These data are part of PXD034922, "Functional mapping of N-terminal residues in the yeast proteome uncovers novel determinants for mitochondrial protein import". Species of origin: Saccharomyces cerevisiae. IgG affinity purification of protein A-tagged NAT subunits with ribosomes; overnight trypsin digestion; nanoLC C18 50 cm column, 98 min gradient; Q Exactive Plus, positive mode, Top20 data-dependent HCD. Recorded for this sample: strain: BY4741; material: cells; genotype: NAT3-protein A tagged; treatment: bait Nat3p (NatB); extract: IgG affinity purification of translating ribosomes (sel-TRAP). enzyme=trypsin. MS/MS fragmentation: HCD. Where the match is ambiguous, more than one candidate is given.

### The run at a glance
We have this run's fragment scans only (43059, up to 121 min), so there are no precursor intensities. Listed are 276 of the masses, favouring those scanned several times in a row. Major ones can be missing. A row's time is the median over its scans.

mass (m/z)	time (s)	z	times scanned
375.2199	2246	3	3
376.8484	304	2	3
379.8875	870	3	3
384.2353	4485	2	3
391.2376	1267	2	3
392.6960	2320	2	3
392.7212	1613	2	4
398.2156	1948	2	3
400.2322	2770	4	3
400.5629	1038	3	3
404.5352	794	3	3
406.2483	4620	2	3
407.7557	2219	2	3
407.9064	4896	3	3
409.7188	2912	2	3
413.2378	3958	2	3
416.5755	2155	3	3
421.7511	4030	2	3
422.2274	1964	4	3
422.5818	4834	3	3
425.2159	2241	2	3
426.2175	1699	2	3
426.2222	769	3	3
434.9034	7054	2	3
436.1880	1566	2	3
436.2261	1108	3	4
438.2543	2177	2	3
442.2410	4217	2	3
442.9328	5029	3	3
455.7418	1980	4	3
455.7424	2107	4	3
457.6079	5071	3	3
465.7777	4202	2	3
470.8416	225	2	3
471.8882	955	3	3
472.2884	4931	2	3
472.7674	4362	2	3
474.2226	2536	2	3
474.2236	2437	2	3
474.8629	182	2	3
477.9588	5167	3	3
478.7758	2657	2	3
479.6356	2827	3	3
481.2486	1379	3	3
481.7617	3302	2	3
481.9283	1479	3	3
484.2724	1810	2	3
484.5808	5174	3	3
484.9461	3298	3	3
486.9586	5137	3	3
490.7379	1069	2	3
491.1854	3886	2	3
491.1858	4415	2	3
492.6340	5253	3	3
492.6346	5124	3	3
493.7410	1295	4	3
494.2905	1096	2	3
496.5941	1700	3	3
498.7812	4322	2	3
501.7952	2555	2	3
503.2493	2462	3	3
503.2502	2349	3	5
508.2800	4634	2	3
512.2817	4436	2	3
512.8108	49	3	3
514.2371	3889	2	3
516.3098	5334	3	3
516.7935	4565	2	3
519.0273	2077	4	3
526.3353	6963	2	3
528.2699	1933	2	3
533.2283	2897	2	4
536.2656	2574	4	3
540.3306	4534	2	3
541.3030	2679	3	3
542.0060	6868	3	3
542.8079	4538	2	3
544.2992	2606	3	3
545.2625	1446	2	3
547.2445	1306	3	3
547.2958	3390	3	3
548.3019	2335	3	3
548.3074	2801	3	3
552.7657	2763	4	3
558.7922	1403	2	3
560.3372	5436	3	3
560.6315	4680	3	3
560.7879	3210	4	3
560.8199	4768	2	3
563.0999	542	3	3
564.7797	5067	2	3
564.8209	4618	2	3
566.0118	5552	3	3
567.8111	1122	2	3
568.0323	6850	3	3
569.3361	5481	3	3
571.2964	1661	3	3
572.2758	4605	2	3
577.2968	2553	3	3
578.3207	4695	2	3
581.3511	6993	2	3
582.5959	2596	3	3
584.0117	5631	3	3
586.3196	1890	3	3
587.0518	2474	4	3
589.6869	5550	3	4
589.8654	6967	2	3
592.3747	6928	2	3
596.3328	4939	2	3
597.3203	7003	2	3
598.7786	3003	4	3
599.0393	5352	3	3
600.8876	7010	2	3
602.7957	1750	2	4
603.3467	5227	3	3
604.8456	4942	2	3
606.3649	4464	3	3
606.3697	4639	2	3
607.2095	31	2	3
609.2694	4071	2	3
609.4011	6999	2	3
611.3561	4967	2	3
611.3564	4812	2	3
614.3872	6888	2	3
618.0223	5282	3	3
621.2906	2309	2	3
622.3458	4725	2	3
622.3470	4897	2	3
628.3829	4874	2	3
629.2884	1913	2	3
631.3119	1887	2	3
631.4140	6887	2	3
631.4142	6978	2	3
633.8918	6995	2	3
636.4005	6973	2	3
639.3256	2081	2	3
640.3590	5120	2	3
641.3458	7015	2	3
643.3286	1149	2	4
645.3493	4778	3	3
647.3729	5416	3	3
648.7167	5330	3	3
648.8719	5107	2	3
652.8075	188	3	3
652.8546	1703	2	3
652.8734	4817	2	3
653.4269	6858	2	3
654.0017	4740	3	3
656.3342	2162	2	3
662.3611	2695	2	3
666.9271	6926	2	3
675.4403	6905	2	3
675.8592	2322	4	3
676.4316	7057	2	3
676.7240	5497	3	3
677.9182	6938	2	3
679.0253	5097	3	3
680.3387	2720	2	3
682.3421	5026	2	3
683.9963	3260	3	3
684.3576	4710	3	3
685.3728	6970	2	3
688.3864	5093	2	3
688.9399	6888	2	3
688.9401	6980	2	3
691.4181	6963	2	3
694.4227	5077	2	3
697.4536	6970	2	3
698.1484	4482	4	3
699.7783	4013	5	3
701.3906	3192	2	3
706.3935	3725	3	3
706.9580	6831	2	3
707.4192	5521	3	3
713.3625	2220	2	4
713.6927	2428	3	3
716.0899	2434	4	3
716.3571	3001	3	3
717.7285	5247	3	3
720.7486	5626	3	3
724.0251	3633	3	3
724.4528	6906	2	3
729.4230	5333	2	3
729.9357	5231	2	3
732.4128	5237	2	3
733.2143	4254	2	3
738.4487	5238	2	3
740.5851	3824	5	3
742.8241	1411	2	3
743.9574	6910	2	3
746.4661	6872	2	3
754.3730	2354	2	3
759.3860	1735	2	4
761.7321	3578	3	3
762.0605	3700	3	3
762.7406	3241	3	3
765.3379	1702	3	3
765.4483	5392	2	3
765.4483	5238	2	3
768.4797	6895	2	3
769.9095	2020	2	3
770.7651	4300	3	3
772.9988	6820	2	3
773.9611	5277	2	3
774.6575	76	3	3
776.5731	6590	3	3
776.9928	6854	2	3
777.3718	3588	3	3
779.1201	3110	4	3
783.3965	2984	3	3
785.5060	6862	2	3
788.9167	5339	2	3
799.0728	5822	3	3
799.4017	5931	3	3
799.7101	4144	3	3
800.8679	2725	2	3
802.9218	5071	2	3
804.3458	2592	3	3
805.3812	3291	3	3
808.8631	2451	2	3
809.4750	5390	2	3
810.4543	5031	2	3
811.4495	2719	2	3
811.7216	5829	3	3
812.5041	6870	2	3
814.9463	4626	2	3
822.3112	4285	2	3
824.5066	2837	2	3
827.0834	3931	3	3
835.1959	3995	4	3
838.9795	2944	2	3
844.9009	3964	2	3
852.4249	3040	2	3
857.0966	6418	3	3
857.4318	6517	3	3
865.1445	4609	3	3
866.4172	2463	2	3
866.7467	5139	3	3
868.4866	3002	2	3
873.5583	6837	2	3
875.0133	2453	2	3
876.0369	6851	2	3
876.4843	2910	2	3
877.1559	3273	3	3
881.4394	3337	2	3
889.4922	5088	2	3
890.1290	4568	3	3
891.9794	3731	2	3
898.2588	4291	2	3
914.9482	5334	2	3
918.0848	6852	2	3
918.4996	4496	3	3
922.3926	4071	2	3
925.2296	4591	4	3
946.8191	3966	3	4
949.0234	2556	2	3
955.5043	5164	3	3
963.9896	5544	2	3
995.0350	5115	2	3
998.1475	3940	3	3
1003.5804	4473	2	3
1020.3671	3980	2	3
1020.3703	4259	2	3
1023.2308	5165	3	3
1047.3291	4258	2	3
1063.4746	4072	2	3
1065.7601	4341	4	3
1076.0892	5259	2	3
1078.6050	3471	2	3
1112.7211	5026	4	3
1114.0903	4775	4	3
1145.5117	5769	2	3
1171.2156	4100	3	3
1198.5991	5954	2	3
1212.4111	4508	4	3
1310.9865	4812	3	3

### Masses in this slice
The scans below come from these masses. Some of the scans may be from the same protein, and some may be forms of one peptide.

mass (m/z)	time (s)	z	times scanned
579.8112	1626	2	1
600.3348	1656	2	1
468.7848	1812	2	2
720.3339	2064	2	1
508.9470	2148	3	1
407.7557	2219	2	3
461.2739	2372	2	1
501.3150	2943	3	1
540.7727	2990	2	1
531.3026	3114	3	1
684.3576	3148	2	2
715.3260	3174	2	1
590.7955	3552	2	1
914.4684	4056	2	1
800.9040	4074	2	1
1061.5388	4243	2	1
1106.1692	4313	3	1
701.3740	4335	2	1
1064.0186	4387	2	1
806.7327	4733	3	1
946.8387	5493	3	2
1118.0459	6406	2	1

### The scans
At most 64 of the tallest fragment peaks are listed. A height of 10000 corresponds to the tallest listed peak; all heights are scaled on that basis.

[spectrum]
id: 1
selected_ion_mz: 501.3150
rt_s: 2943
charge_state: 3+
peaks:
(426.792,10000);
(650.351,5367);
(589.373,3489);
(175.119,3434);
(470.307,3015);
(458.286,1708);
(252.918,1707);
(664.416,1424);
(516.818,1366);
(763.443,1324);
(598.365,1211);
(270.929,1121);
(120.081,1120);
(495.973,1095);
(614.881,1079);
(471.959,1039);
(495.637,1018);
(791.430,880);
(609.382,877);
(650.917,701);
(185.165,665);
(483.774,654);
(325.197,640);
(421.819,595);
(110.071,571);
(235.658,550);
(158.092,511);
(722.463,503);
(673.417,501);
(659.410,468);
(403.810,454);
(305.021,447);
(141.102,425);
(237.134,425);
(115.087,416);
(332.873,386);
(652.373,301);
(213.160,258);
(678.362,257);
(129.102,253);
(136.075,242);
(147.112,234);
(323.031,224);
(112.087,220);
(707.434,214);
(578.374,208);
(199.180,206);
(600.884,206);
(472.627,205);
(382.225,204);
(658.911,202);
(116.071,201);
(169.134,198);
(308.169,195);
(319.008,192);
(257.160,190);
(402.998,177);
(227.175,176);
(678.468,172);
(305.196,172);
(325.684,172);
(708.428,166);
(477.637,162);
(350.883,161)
Annotated peaks:
mz,ion
175.119,y(1) +R
325.684,y(5)++
763.443,y(6) +L
382.225,y(6)++
516.818,y(8)++ +RL
426.792,b(7)++
664.416,b(11)++
158.092,y(1)-NH3
722.463,b(6)-NH3
495.637,parent-NH3+++
185.165,internal VL-CO
199.180,internal LL-CO
213.160,internal VL
227.175,internal LL
112.087,imm(R-NH3)
136.075,imm(Y)
495.973,parent-NH3+++ 13C
Interpretation: EKVLRLLQYLAR, 35%
From: Peroxisomal membrane protein PMP27 (PEX11, Q12462), if the peptide is right

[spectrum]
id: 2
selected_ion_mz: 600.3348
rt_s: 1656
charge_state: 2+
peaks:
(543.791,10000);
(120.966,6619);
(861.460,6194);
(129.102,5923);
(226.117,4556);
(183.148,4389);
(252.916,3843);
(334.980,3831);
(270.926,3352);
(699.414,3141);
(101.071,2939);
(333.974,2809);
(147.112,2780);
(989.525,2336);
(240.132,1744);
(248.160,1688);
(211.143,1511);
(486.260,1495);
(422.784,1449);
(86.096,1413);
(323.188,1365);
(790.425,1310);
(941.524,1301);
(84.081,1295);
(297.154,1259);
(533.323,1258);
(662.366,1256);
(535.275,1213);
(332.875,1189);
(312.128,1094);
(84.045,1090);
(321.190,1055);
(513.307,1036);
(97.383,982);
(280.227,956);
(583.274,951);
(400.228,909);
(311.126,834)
Annotated peaks:
mz,ion
147.112,y(1) +K
248.160,y(2) +T
533.323,y(5) +VSV
662.366,y(6) +E
790.425,y(7) +Q
861.460,y(8) +A
989.525,y(9) +Q
543.791,y(10)++ +P
211.143,b(2) +LP
129.102,y(1)-H2O
486.260,y(9)-H2O++
535.275,y(10)-NH3++
321.190,b(3)-H2O
183.148,a(2)
226.117,internal PQ
297.154,internal PQA
84.045,imm(E-H2O)
84.081,imm(K-NH3)
86.096,imm(L/I)
101.071,imm(Q)
Interpretation: LPQAQEVSVTK, 99%
From: Eisosome protein SEG1 (SEG1, Q04279)

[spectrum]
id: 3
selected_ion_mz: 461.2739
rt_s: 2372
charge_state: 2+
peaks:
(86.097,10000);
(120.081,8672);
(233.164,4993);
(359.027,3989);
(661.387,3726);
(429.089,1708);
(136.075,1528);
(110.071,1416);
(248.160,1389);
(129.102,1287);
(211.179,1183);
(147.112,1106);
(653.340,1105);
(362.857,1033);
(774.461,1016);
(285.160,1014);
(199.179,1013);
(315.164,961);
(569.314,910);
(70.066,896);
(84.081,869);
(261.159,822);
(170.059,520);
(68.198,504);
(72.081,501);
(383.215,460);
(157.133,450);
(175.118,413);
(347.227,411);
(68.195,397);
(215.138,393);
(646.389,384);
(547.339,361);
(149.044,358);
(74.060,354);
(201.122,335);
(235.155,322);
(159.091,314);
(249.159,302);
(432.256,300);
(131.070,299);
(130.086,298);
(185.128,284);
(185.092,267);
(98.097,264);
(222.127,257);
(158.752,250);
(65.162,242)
Annotated peaks:
mz,ion
147.112,y(1) +K
248.160,y(2) +T
347.227,y(3) +V
547.339,y(5) +SL
661.387,y(6) +N
774.461,y(7) +L
261.159,b(2) +FL
129.102,y(1)-H2O
130.086,y(1)-NH3
233.164,a(2)
201.122,internal SL
315.164,internal LNS
72.081,imm(V)
74.060,imm(T)
84.081,imm(K-NH3)
86.097,imm(L/I)
120.081,imm(F)
Interpretation: FLNSLVTK, 99%
From: Vacuolar protein sorting-associated protein 41 (VPS41, P38959)

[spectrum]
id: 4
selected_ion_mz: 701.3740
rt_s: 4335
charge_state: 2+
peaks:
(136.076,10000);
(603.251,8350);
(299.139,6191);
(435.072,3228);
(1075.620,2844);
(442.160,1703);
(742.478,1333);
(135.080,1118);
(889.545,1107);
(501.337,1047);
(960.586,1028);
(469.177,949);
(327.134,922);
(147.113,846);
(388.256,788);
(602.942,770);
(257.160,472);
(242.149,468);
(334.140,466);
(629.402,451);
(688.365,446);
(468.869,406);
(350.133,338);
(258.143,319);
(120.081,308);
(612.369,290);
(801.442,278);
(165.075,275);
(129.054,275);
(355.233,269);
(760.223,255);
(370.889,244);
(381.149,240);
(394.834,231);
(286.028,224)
Annotated peaks:
mz,ion
147.113,y(1) +K
388.256,y(3) +LQ
501.337,y(4) +L
629.402,y(5) +Q
742.478,y(6) +L
889.545,y(7) +F
960.586,y(8) +A
1075.620,y(9) +D
327.134,b(2) +YY
442.160,b(3) +D
257.160,y(2)-H2O
258.143,y(2)-NH3
612.369,y(5)-NH3
299.139,a(2)
242.149,internal LQ
334.140,internal DAF
350.133,internal YDA
355.233,internal LQL
120.081,imm(F)
136.076,imm(Y)
Interpretation: YYDAFLQLLQK, 99%
From: Protein HUA2 (HUA2, Q12134)

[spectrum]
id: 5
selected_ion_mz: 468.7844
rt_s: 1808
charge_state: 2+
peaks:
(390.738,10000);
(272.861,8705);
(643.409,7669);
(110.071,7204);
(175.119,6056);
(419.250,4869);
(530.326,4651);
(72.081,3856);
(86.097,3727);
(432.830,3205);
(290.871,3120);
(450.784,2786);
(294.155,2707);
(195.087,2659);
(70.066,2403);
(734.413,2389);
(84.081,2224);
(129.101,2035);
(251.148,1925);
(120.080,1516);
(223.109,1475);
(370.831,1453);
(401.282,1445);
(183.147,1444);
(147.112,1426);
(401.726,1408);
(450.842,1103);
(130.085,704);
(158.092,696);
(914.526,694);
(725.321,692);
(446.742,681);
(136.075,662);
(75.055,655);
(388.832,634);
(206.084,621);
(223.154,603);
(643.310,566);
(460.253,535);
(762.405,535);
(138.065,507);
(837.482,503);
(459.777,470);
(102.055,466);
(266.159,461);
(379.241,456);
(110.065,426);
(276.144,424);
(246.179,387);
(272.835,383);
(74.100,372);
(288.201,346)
Annotated peaks:
mz,ion
175.119,y(1) +R
288.201,y(2) +L
401.282,y(3) +L
530.326,y(4) +E
643.409,y(5) +L
390.738,y(6)++ +H
837.482,y(7) +G
419.250,y(7)++
294.155,b(3) +VGH
158.092,y(1)-NH3
276.144,b(3)-H2O
129.101,a(2)
266.159,a(3)
459.777,parent-H2O++
195.087,internal GH
223.154,internal HL-CO
251.148,internal HL
72.081,imm(V)
86.097,imm(L/I)
102.055,imm(E)
110.071,imm(H)
Interpretation: VGHLELLR, 99%
From: Uncharacterized protein YLR363W-A (YLR363W-A, Q3E747)

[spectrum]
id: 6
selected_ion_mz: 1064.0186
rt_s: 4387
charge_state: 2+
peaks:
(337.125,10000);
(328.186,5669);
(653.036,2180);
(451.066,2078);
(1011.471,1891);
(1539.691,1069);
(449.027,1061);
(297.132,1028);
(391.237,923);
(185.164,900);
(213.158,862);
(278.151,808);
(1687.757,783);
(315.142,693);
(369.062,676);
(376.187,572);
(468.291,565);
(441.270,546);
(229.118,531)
Annotated peaks:
mz,ion
278.151,y(2) +MK
391.237,y(3) +I
1011.471,y(8)
1539.691,y(13)
213.158,b(2) +IV
328.186,b(3) +D
441.270,b(4) +L
185.164,a(2)
376.187,internal DLF
Interpretation: IVDLFNGDEIYNDEVIMK, 90%
From: Vacuolar protein sorting-associated protein 41 (VPS41, P38959)

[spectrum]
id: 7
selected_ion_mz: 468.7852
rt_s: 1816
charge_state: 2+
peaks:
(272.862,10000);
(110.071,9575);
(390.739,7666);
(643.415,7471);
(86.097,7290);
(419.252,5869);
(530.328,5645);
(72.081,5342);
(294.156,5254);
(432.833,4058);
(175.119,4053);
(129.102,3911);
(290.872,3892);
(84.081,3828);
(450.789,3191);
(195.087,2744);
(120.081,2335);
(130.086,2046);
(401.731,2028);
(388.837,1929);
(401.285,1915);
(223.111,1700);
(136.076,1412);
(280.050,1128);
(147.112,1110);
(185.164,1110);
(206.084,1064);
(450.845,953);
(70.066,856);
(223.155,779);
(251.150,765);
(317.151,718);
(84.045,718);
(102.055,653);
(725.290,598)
Same precursor as scan 5 and at about the same time. The peaks in common include scan 5's b(3), y(1), y(3), y(4), y(5), y(6)++ and y(7)++.
Annotated peaks:
mz,ion
175.119,y(1) +R
401.285,y(3) +LL
530.328,y(4) +E
643.415,y(5) +L
390.739,y(6)++ +H
419.252,y(7)++ +G
294.156,b(3) +VGH
129.102,a(2)
195.087,internal GH
223.155,internal HL-CO
251.150,internal HL
72.081,imm(V)
84.045,imm(E-H2O)
86.097,imm(L/I)
102.055,imm(E)
110.071,imm(H)
Interpretation: VGHLELLR, 99%
From: Uncharacterized protein YLR363W-A (YLR363W-A, Q3E747)

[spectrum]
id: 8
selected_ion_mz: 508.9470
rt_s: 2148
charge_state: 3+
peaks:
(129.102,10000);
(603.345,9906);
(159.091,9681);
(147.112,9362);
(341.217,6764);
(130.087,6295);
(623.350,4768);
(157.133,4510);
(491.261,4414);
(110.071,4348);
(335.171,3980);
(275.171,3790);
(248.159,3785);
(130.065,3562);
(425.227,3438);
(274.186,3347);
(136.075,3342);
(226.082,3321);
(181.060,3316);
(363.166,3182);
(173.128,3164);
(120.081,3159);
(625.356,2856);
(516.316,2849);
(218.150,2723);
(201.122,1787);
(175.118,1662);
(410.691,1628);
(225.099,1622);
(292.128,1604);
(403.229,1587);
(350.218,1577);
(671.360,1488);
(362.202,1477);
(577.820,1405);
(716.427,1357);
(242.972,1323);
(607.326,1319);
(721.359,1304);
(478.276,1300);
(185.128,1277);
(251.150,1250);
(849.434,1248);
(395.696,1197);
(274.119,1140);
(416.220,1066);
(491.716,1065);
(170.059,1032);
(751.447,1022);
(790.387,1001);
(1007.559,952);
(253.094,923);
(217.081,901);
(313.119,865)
Annotated peaks:
mz,ion
175.118,y(1) +R
274.186,y(2) +V
403.229,y(3) +E
516.316,y(4) +L
603.345,y(5) +S
716.427,y(6) +L
425.227,y(11)+++
251.150,b(2) +HI
350.218,b(3) +V
478.276,b(4) +Q
721.359,b(6) +EN
790.387,b(7)-H2O
395.696,b(7)-H2O++
341.217,internal IVQ
110.071,imm(H)
Interpretation: HIVQENSLSLEVR picked at isotope +1, 99%
From: Vacuolar protein sorting-associated protein 41 (VPS41, P38959)

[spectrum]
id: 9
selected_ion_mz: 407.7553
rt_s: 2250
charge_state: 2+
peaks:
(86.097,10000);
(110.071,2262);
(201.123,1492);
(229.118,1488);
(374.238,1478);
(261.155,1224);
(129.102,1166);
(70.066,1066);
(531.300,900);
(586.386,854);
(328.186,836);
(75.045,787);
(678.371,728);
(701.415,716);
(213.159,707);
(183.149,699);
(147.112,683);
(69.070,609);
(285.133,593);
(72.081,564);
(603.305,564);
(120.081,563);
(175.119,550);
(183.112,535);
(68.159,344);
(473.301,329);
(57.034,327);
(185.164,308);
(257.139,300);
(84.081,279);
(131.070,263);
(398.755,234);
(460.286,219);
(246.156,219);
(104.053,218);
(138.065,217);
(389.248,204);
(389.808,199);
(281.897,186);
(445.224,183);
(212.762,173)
Annotated peaks:
mz,ion
147.112,y(1) +K
261.155,y(2) +N
374.238,y(3) +L
473.301,y(4) +V
586.386,y(5) +I
701.415,y(6) +D
229.118,b(2) +ID
129.102,y(1)-H2O
201.123,a(2)
398.755,parent-H2O++
185.164,internal IV-CO
213.159,internal IV
328.186,internal DIV
72.081,imm(V)
84.081,imm(K-NH3)
86.097,imm(L/I)
Interpretation: IDIVLNK, 95%
From: Vacuolar protein sorting-associated protein 41 (VPS41, P38959) (or a close relative)

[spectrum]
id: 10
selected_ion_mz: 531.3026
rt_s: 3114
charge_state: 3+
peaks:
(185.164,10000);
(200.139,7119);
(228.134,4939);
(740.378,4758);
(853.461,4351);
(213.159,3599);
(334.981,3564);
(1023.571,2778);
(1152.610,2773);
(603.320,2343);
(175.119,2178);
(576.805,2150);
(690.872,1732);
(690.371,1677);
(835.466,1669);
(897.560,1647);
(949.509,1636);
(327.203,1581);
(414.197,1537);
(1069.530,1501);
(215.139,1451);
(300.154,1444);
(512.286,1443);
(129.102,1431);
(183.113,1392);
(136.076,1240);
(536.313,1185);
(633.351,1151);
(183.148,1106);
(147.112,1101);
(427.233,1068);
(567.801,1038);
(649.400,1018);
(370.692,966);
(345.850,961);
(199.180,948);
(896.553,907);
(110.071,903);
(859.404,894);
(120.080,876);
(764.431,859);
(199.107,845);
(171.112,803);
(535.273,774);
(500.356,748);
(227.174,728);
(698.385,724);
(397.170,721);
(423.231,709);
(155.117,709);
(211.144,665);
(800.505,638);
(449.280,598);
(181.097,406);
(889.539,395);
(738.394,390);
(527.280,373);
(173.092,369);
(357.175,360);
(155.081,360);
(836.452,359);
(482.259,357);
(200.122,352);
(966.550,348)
Annotated peaks:
mz,ion
175.119,y(1) +R
603.320,y(5)
740.378,y(6) +H
370.692,y(6)++
853.461,y(7) +I
427.233,y(7)++
966.550,y(8) +I
1023.571,y(9) +G
512.286,y(9)++
1152.610,y(10) +E
576.805,y(10)++
633.351,y(11)++ +I
690.371,y(12)++ +N
213.159,b(2) +VL
327.203,b(3) +N
567.801,y(10)-H2O++
738.394,y(13)-NH3++
185.164,a(2)
171.112,internal GI
199.180,internal II-CO
227.174,internal II
300.154,internal IEG
357.175,internal NIE
110.071,imm(H)
690.872,y(12)++ 13C
Interpretation: VLNIEGIIHNNSIR, 99%
From: Protein HUA2 (HUA2, Q12134)
Likely co-fragmented peptide: INADIITFR (2+, m/z 531.80): b(2) 228.134, b(4) 414.197, y(3) 423.231, b(5) 527.280, y(5) 649.400, y(6) 764.431, y(7) 835.466, y(8) 949.509

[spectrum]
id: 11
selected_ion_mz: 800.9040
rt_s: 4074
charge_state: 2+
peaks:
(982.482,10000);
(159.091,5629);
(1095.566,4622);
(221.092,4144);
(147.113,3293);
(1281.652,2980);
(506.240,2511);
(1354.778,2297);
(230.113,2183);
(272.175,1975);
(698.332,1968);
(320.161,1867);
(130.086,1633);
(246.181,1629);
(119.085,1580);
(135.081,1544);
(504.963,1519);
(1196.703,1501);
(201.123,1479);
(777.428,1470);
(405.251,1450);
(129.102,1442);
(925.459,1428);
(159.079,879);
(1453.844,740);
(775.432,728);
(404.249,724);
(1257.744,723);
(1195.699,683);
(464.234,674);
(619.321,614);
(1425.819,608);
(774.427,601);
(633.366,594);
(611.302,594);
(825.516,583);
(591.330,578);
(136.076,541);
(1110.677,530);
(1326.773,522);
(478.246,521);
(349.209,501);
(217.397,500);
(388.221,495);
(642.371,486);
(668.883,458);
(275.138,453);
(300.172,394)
Annotated peaks:
mz,ion
147.113,y(1) +K
349.209,y(3) +TT
464.234,y(4) +D
611.302,y(5) +F
698.332,y(6) +S
925.459,y(8) +NL
982.482,y(9) +G
1095.566,y(10) +I
1281.652,y(11) +W
221.092,b(2) +YG
320.161,b(3) +V
506.240,b(4) +W
619.321,b(5) +I
129.102,y(1)-H2O
130.086,y(1)-NH3
478.246,a(4)
591.330,a(5)
201.123,internal LS
272.175,internal WI-CO
300.172,internal WI
136.076,imm(Y)
159.091,imm(W)
Interpretation: YGVWIGNLSFDTTK, 99%
From: Nucleolar protein 13 (NOP13, P53883)

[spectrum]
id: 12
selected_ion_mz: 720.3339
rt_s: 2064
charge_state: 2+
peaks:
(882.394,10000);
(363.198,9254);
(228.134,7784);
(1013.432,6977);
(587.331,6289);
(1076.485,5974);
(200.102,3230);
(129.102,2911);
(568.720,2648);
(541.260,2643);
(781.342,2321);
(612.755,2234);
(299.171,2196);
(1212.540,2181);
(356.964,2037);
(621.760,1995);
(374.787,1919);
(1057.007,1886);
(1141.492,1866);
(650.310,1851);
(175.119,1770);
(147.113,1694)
Annotated peaks:
mz,ion
175.119,y(1) +R
650.310,y(6)
781.342,y(7) +M
882.394,y(8) +T
1013.432,y(9) +M
1141.492,y(10) +Q
1212.540,y(11) +A
228.134,b(2) +LN
299.171,b(3) +A
200.102,internal AQ
Interpretation: LNAQMTMSDSVSR, 99%
From: Eisosome protein SEG1 (SEG1, Q04279)

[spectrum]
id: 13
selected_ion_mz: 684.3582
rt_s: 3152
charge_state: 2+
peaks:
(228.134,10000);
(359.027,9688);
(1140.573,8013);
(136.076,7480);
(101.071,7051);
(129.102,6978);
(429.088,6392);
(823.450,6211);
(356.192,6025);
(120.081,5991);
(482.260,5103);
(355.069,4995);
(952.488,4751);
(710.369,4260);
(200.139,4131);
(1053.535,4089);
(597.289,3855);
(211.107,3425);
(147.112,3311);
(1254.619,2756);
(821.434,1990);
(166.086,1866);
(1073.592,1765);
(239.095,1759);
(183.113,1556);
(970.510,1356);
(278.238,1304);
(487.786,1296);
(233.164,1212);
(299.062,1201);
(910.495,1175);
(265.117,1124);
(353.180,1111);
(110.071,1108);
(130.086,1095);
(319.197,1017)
Annotated peaks:
mz,ion
147.112,y(1) +K
319.197,y(3) +AT
482.260,y(4) +Y
597.289,y(5) +D
710.369,y(6) +L
823.450,y(7) +L
952.488,y(8) +E
1053.535,y(9) +T
1140.573,y(10) +S
1254.619,y(11) +N
228.134,b(2) +IN
129.102,y(1)-H2O
130.086,y(1)-NH3
211.107,b(2)-NH3
200.139,a(2)
136.076,imm(Y)
Interpretation: INSTELLDYATK, 99%
From: Mediator of RNA polymerase II transcription subunit 4 (MED4, Q12343)

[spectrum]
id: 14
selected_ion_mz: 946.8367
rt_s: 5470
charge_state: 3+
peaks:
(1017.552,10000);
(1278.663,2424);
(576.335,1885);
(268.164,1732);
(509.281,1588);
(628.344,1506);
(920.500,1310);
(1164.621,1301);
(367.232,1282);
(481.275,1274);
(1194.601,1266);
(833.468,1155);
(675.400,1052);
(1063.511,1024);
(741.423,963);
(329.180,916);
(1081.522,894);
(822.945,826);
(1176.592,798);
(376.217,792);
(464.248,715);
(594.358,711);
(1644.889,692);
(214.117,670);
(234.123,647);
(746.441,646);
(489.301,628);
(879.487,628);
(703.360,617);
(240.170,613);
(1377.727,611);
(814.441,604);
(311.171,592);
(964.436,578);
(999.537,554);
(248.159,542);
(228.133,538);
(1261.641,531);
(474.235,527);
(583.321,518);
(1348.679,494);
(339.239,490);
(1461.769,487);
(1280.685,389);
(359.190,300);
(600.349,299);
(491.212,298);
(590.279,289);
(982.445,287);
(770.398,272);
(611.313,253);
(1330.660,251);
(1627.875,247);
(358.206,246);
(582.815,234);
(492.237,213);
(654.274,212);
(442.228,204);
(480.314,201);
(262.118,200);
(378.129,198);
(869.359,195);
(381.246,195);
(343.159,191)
Annotated peaks:
mz,ion
248.159,y(2) +TK
376.217,y(3) +Q
489.301,y(4) +L
576.335,y(5) +S
675.400,y(6) +V
746.441,y(7) +A
833.468,y(8) +S
920.500,y(9) +S
1017.552,y(10) +P
509.281,y(10)++
1164.621,y(11) +F
582.815,y(11)++
1278.663,y(12) +N
1377.727,y(13) +V
1644.889,y(16) +PGL
822.945,y(16)++
879.487,y(17)++ +L
228.133,b(3) +GGL
329.180,b(4) +T
492.237,b(5) +Y
869.359,b(8) +N(+0.98)DF
982.445,b(9) +L
1081.522,b(10) +V
1194.601,b(11) +L
1348.679,b(13) +PG
1461.769,b(14) +L
358.206,y(3)-H2O
359.190,y(3)-NH3
999.537,y(10)-H2O
1261.641,y(12)-NH3
1627.875,y(16)-NH3
814.441,y(16)-NH3++
311.171,b(4)-H2O
474.235,b(5)-H2O
964.436,b(9)-H2O
1063.511,b(10)-H2O
1176.592,b(11)-H2O
1330.660,b(13)-H2O
464.248,a(5)
214.117,internal VN
234.123,internal NF-CO
262.118,internal NF
268.164,internal LPG
343.159,internal PSSA
367.232,internal VLPG
378.129,internal N(+0.98)DF
381.246,internal LPGL
442.228,internal PSSAV
481.275,internal PGLVN
491.212,internal N(+0.98)DFL
628.344,internal PGLVNF
Interpretation: GGLTYN(+0.98)DFLVLPGLVNFPSSAVSLQTK, 95%
From: Inosine-5'-monophosphate dehydrogenase 4 (IMD4, P50094)

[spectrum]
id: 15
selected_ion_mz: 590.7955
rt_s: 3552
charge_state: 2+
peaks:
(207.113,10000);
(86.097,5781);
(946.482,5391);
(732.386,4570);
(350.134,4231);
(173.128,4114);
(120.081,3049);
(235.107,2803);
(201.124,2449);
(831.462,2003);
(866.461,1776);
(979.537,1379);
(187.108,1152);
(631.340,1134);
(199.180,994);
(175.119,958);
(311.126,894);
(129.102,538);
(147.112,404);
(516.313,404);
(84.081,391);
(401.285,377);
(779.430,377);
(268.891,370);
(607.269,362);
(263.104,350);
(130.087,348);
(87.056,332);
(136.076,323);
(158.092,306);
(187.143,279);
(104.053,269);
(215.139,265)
Annotated peaks:
mz,ion
175.119,y(1) +R
401.285,y(3) +LL
516.313,y(4) +D
631.340,y(5) +D
732.386,y(6) +T
831.462,y(7) +V
946.482,y(8) +D
235.107,b(2) +SF
350.134,b(3) +D
158.092,y(1)-NH3
207.113,a(2)
173.128,internal VT-CO
201.124,internal VT
263.104,internal FD
86.097,imm(L/I)
120.081,imm(F)
Interpretation: SFDVTDDLLR, 99%
From: Nucleolar protein 13 (NOP13, P53883)

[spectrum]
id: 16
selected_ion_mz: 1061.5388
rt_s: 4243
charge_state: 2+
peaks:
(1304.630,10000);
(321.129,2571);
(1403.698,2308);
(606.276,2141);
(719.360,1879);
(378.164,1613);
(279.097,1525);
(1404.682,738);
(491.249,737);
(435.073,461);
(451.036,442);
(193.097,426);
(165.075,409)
Annotated peaks:
mz,ion
1304.630,y(12)
1403.698,y(13) +V
279.097,b(2) +DY
378.164,b(3) +V
491.249,b(4) +L
606.276,b(5) +D
719.360,b(6) +I
Interpretation: DYVLDIVPGSSITETEVER, 90%
From: Mediator of RNA polymerase II transcription subunit 17 (SRB4, P32569)

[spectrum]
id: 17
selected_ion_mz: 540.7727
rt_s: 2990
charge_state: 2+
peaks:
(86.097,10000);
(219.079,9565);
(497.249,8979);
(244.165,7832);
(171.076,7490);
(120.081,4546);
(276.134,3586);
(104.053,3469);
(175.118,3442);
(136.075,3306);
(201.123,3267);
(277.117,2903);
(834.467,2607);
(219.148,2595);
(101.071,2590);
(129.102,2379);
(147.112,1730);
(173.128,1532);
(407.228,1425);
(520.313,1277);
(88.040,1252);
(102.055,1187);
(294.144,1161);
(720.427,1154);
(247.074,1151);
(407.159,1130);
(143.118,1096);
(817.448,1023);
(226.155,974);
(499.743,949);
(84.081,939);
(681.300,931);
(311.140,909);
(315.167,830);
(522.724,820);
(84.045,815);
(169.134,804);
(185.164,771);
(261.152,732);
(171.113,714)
Annotated peaks:
mz,ion
147.112,y(1) +K
244.165,y(2) +P
407.228,y(3) +Y
520.313,y(4) +L
720.427,y(6) +SI
834.467,y(7) +N
247.074,b(2) +DM
129.102,y(1)-H2O
226.155,y(2)-H2O
817.448,y(7)-NH3
88.040,a(1)
219.079,a(2)
173.128,internal SI-CO
201.123,internal SI
315.167,internal NSI
84.081,imm(K-NH3)
86.097,imm(L/I)
104.053,imm(M)
136.075,imm(Y)
Interpretation: DMNSILYPK, 99%
From: Eisosome protein SEG1 (SEG1, Q04279)

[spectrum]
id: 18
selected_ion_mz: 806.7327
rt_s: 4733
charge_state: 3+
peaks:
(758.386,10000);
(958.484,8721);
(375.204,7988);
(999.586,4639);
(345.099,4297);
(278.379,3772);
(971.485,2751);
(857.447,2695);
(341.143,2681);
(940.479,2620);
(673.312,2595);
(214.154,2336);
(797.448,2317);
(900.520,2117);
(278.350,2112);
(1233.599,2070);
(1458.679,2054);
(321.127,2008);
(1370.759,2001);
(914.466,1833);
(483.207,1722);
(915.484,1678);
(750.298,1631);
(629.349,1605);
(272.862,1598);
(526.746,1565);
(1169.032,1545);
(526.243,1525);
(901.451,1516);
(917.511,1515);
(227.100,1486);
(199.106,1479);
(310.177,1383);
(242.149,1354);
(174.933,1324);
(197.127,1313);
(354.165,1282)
Annotated peaks:
mz,ion
310.177,y(2) +YK
526.243,y(4) +TD
673.312,y(5) +F
971.485,y(8) +ANI
1458.679,y(12)
629.349,b(5)
758.386,b(6) +E
857.447,b(7) +V
958.484,b(8) +T
940.479,b(8)-H2O
341.143,internal PEN
Interpretation: DRFPIEVTPENFANIFTDYK picked at isotope +2, 90%
From: Protein BUR2 (BUR2, Q05949)

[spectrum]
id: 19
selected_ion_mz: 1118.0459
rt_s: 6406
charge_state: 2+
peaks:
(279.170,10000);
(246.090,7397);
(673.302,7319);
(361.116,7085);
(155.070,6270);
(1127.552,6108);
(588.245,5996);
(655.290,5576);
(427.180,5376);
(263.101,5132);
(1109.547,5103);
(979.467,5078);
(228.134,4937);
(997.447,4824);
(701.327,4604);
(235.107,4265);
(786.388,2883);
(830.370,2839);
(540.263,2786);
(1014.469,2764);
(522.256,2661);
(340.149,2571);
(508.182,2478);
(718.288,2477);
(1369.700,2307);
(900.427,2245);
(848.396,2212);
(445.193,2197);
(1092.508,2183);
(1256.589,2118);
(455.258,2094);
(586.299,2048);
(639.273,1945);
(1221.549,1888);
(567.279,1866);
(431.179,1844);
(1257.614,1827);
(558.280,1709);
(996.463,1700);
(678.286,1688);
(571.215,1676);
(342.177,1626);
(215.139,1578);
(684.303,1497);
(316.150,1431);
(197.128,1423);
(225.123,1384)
Annotated peaks:
mz,ion
279.170,y(2) +FL
639.273,y(5) +NMD
445.193,b(4)
558.280,b(5) +L
673.302,b(6) +D
786.388,b(7) +L
900.427,b(8) +N
1014.469,b(9) +N
1127.552,b(10) +L
1256.589,b(11) +E
1369.700,b(12) +L
848.396,y(8)-H2O
225.123,b(2)-H2O
340.149,b(3)-H2O
427.180,b(4)-H2O
540.263,b(5)-H2O
655.290,b(6)-H2O
996.463,b(9)-H2O
997.447,b(9)-NH3
215.139,a(2)
1109.547,parent-NH3++
228.134,internal LN
235.107,internal DF-CO
246.090,internal NM
263.101,internal DF
316.150,internal LDS
342.177,internal LNN
361.116,internal NMD
455.258,internal LNNL
508.182,internal NMDF
Interpretation: ELDSLDLNNLELGGLNMDFL, 99%
From: Mediator of RNA polymerase II transcription subunit 3 (PGD1, P40356)

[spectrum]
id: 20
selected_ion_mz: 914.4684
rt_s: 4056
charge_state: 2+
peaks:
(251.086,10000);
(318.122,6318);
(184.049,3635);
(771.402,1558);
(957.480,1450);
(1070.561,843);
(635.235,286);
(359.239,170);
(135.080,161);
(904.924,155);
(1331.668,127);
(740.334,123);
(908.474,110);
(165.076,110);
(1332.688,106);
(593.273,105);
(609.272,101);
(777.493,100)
Annotated peaks:
mz,ion
359.239,y(3) +ALR
771.402,y(7)
957.480,y(8) +W
1070.561,y(9) +I
1331.668,y(11) +NF
593.273,b(7)-NH3
740.334,b(8)-NH3
Interpretation: GAVGPNNFIWPAEDALR picked at isotope +1, 90%
From: Mediator of RNA polymerase II transcription subunit 4 (MED4, Q12343)

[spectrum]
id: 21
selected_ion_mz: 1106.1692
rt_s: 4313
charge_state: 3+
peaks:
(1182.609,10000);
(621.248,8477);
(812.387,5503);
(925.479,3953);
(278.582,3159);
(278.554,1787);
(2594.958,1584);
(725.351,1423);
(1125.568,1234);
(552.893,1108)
Annotated peaks:
mz,ion
725.351,y(7)
812.387,y(8) +S
925.479,y(9) +L
1125.568,y(11) +SL
1182.609,y(12) +G
Interpretation: SGDSNSQSNNMSHFNPTTNIGSLLSSAASSFR picked at isotope +1, 50%
From: Vacuolar protein sorting-associated protein 41 (VPS41, P38959), if the peptide is right

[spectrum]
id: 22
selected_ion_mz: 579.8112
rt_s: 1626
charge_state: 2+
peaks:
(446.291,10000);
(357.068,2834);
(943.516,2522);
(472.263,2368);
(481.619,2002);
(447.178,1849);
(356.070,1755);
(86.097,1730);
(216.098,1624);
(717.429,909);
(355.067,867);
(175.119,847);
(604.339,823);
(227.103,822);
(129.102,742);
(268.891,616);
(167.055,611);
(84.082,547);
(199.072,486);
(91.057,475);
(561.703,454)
Annotated peaks: no ion series assigned
Interpretation: no confident match

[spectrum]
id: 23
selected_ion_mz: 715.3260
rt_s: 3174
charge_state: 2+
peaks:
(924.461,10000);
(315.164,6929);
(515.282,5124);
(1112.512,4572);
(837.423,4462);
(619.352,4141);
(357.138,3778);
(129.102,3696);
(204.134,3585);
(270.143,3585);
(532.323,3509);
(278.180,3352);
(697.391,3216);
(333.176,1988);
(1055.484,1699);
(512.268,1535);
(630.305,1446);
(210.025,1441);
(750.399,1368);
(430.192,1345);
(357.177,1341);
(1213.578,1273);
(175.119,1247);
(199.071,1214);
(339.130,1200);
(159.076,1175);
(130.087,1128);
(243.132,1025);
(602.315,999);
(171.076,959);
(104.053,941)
Annotated peaks:
mz,ion
175.119,y(1) +R
532.323,y(4) +PFL
619.352,y(5) +S
750.399,y(6) +M
837.423,y(7) +S
924.461,y(8) +S
1055.484,y(9) +M
1112.512,y(10) +G
1213.578,y(11) +T
199.071,b(2)-H2O
357.138,b(4)-H2O
159.076,internal TG
104.053,imm(M)
Interpretation: ESTGMSSMSPFLR, 99%
From: Mediator of RNA polymerase II transcription subunit 17 (SRB4, P32569)

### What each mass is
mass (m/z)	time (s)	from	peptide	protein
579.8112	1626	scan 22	unlabelled	-
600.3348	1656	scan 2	LPQAQEVSVTK	SEG1
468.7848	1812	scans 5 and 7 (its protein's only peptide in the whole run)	VGHLELLR	YLR363W-A (rests on one peptide)
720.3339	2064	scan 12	LNAQMTMSDSVSR	SEG1
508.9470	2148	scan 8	HIVQENSLSLEVR picked at isotope +1	VPS41
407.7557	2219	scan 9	IDIVLNK	VPS41 (or a close relative)
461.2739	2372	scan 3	FLNSLVTK	VPS41
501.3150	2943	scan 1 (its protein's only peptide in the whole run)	EKVLRLLQYLAR (only a guess)	PEX11, if the peptide is right (rests on one peptide)
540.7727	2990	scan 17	DMNSILYPK	SEG1
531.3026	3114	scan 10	VLNIEGIIHNNSIR	HUA2
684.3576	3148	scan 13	INSTELLDYATK	MED4
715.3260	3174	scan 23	ESTGMSSMSPFLR	SRB4
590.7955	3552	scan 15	SFDVTDDLLR	NOP13
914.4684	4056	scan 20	GAVGPNNFIWPAEDALR picked at isotope +1	MED4
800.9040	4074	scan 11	YGVWIGNLSFDTTK	NOP13
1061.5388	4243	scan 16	DYVLDIVPGSSITETEVER	SRB4
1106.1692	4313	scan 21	SGDSNSQSNNMSHFNPTTNIGSLLSSAASSFR picked at isotope +1 (only a guess)	VPS41, if the peptide is right
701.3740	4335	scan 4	YYDAFLQLLQK	HUA2
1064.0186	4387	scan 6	IVDLFNGDEIYNDEVIMK	VPS41
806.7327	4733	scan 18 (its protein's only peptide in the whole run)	DRFPIEVTPENFANIFTDYK picked at isotope +2	BUR2 (rests on one peptide)
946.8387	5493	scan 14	GGLTYN(+0.98)DFLVLPGLVNFPSSAVSLQTK	IMD4
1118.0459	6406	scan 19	ELDSLDLNNLELGGLNMDFL	PGD1

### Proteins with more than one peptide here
- Scans 2, 12 and 17: 3 peptides of Eisosome protein SEG1 (SEG1, Q04279). These scans cover residues 619-631, 736-744 and 932-942 of its 960 residues.
- Scans 3, 6, 8 and 9: 4 peptides of Vacuolar protein sorting-associated protein 41 (VPS41, P38959). These scans cover residues 233-239, 447-464, 539-546 and 935-947 of its 992 residues. 1 of the peptides could also come from a close relative. Scan 21 may belong here too.
- Scans 4 and 10: 2 peptides of Protein HUA2 (HUA2, Q12134). These scans cover residues 69-79 and 172-185 of its 243 residues.
- Scans 11 and 15: 2 peptides of Nucleolar protein 13 (NOP13, P53883). These scans cover residues 125-138 and 247-256 of its 403 residues.
- Scans 13 and 20: 2 peptides of Mediator of RNA polymerase II transcription subunit 4 (MED4, Q12343). These scans cover residues 148-159 and 173-189 of its 284 residues.
- Scans 16 and 23: 2 peptides of Mediator of RNA polymerase II transcription subunit 17 (SRB4, P32569). These scans cover residues 234-246 and 564-582 of its 687 residues.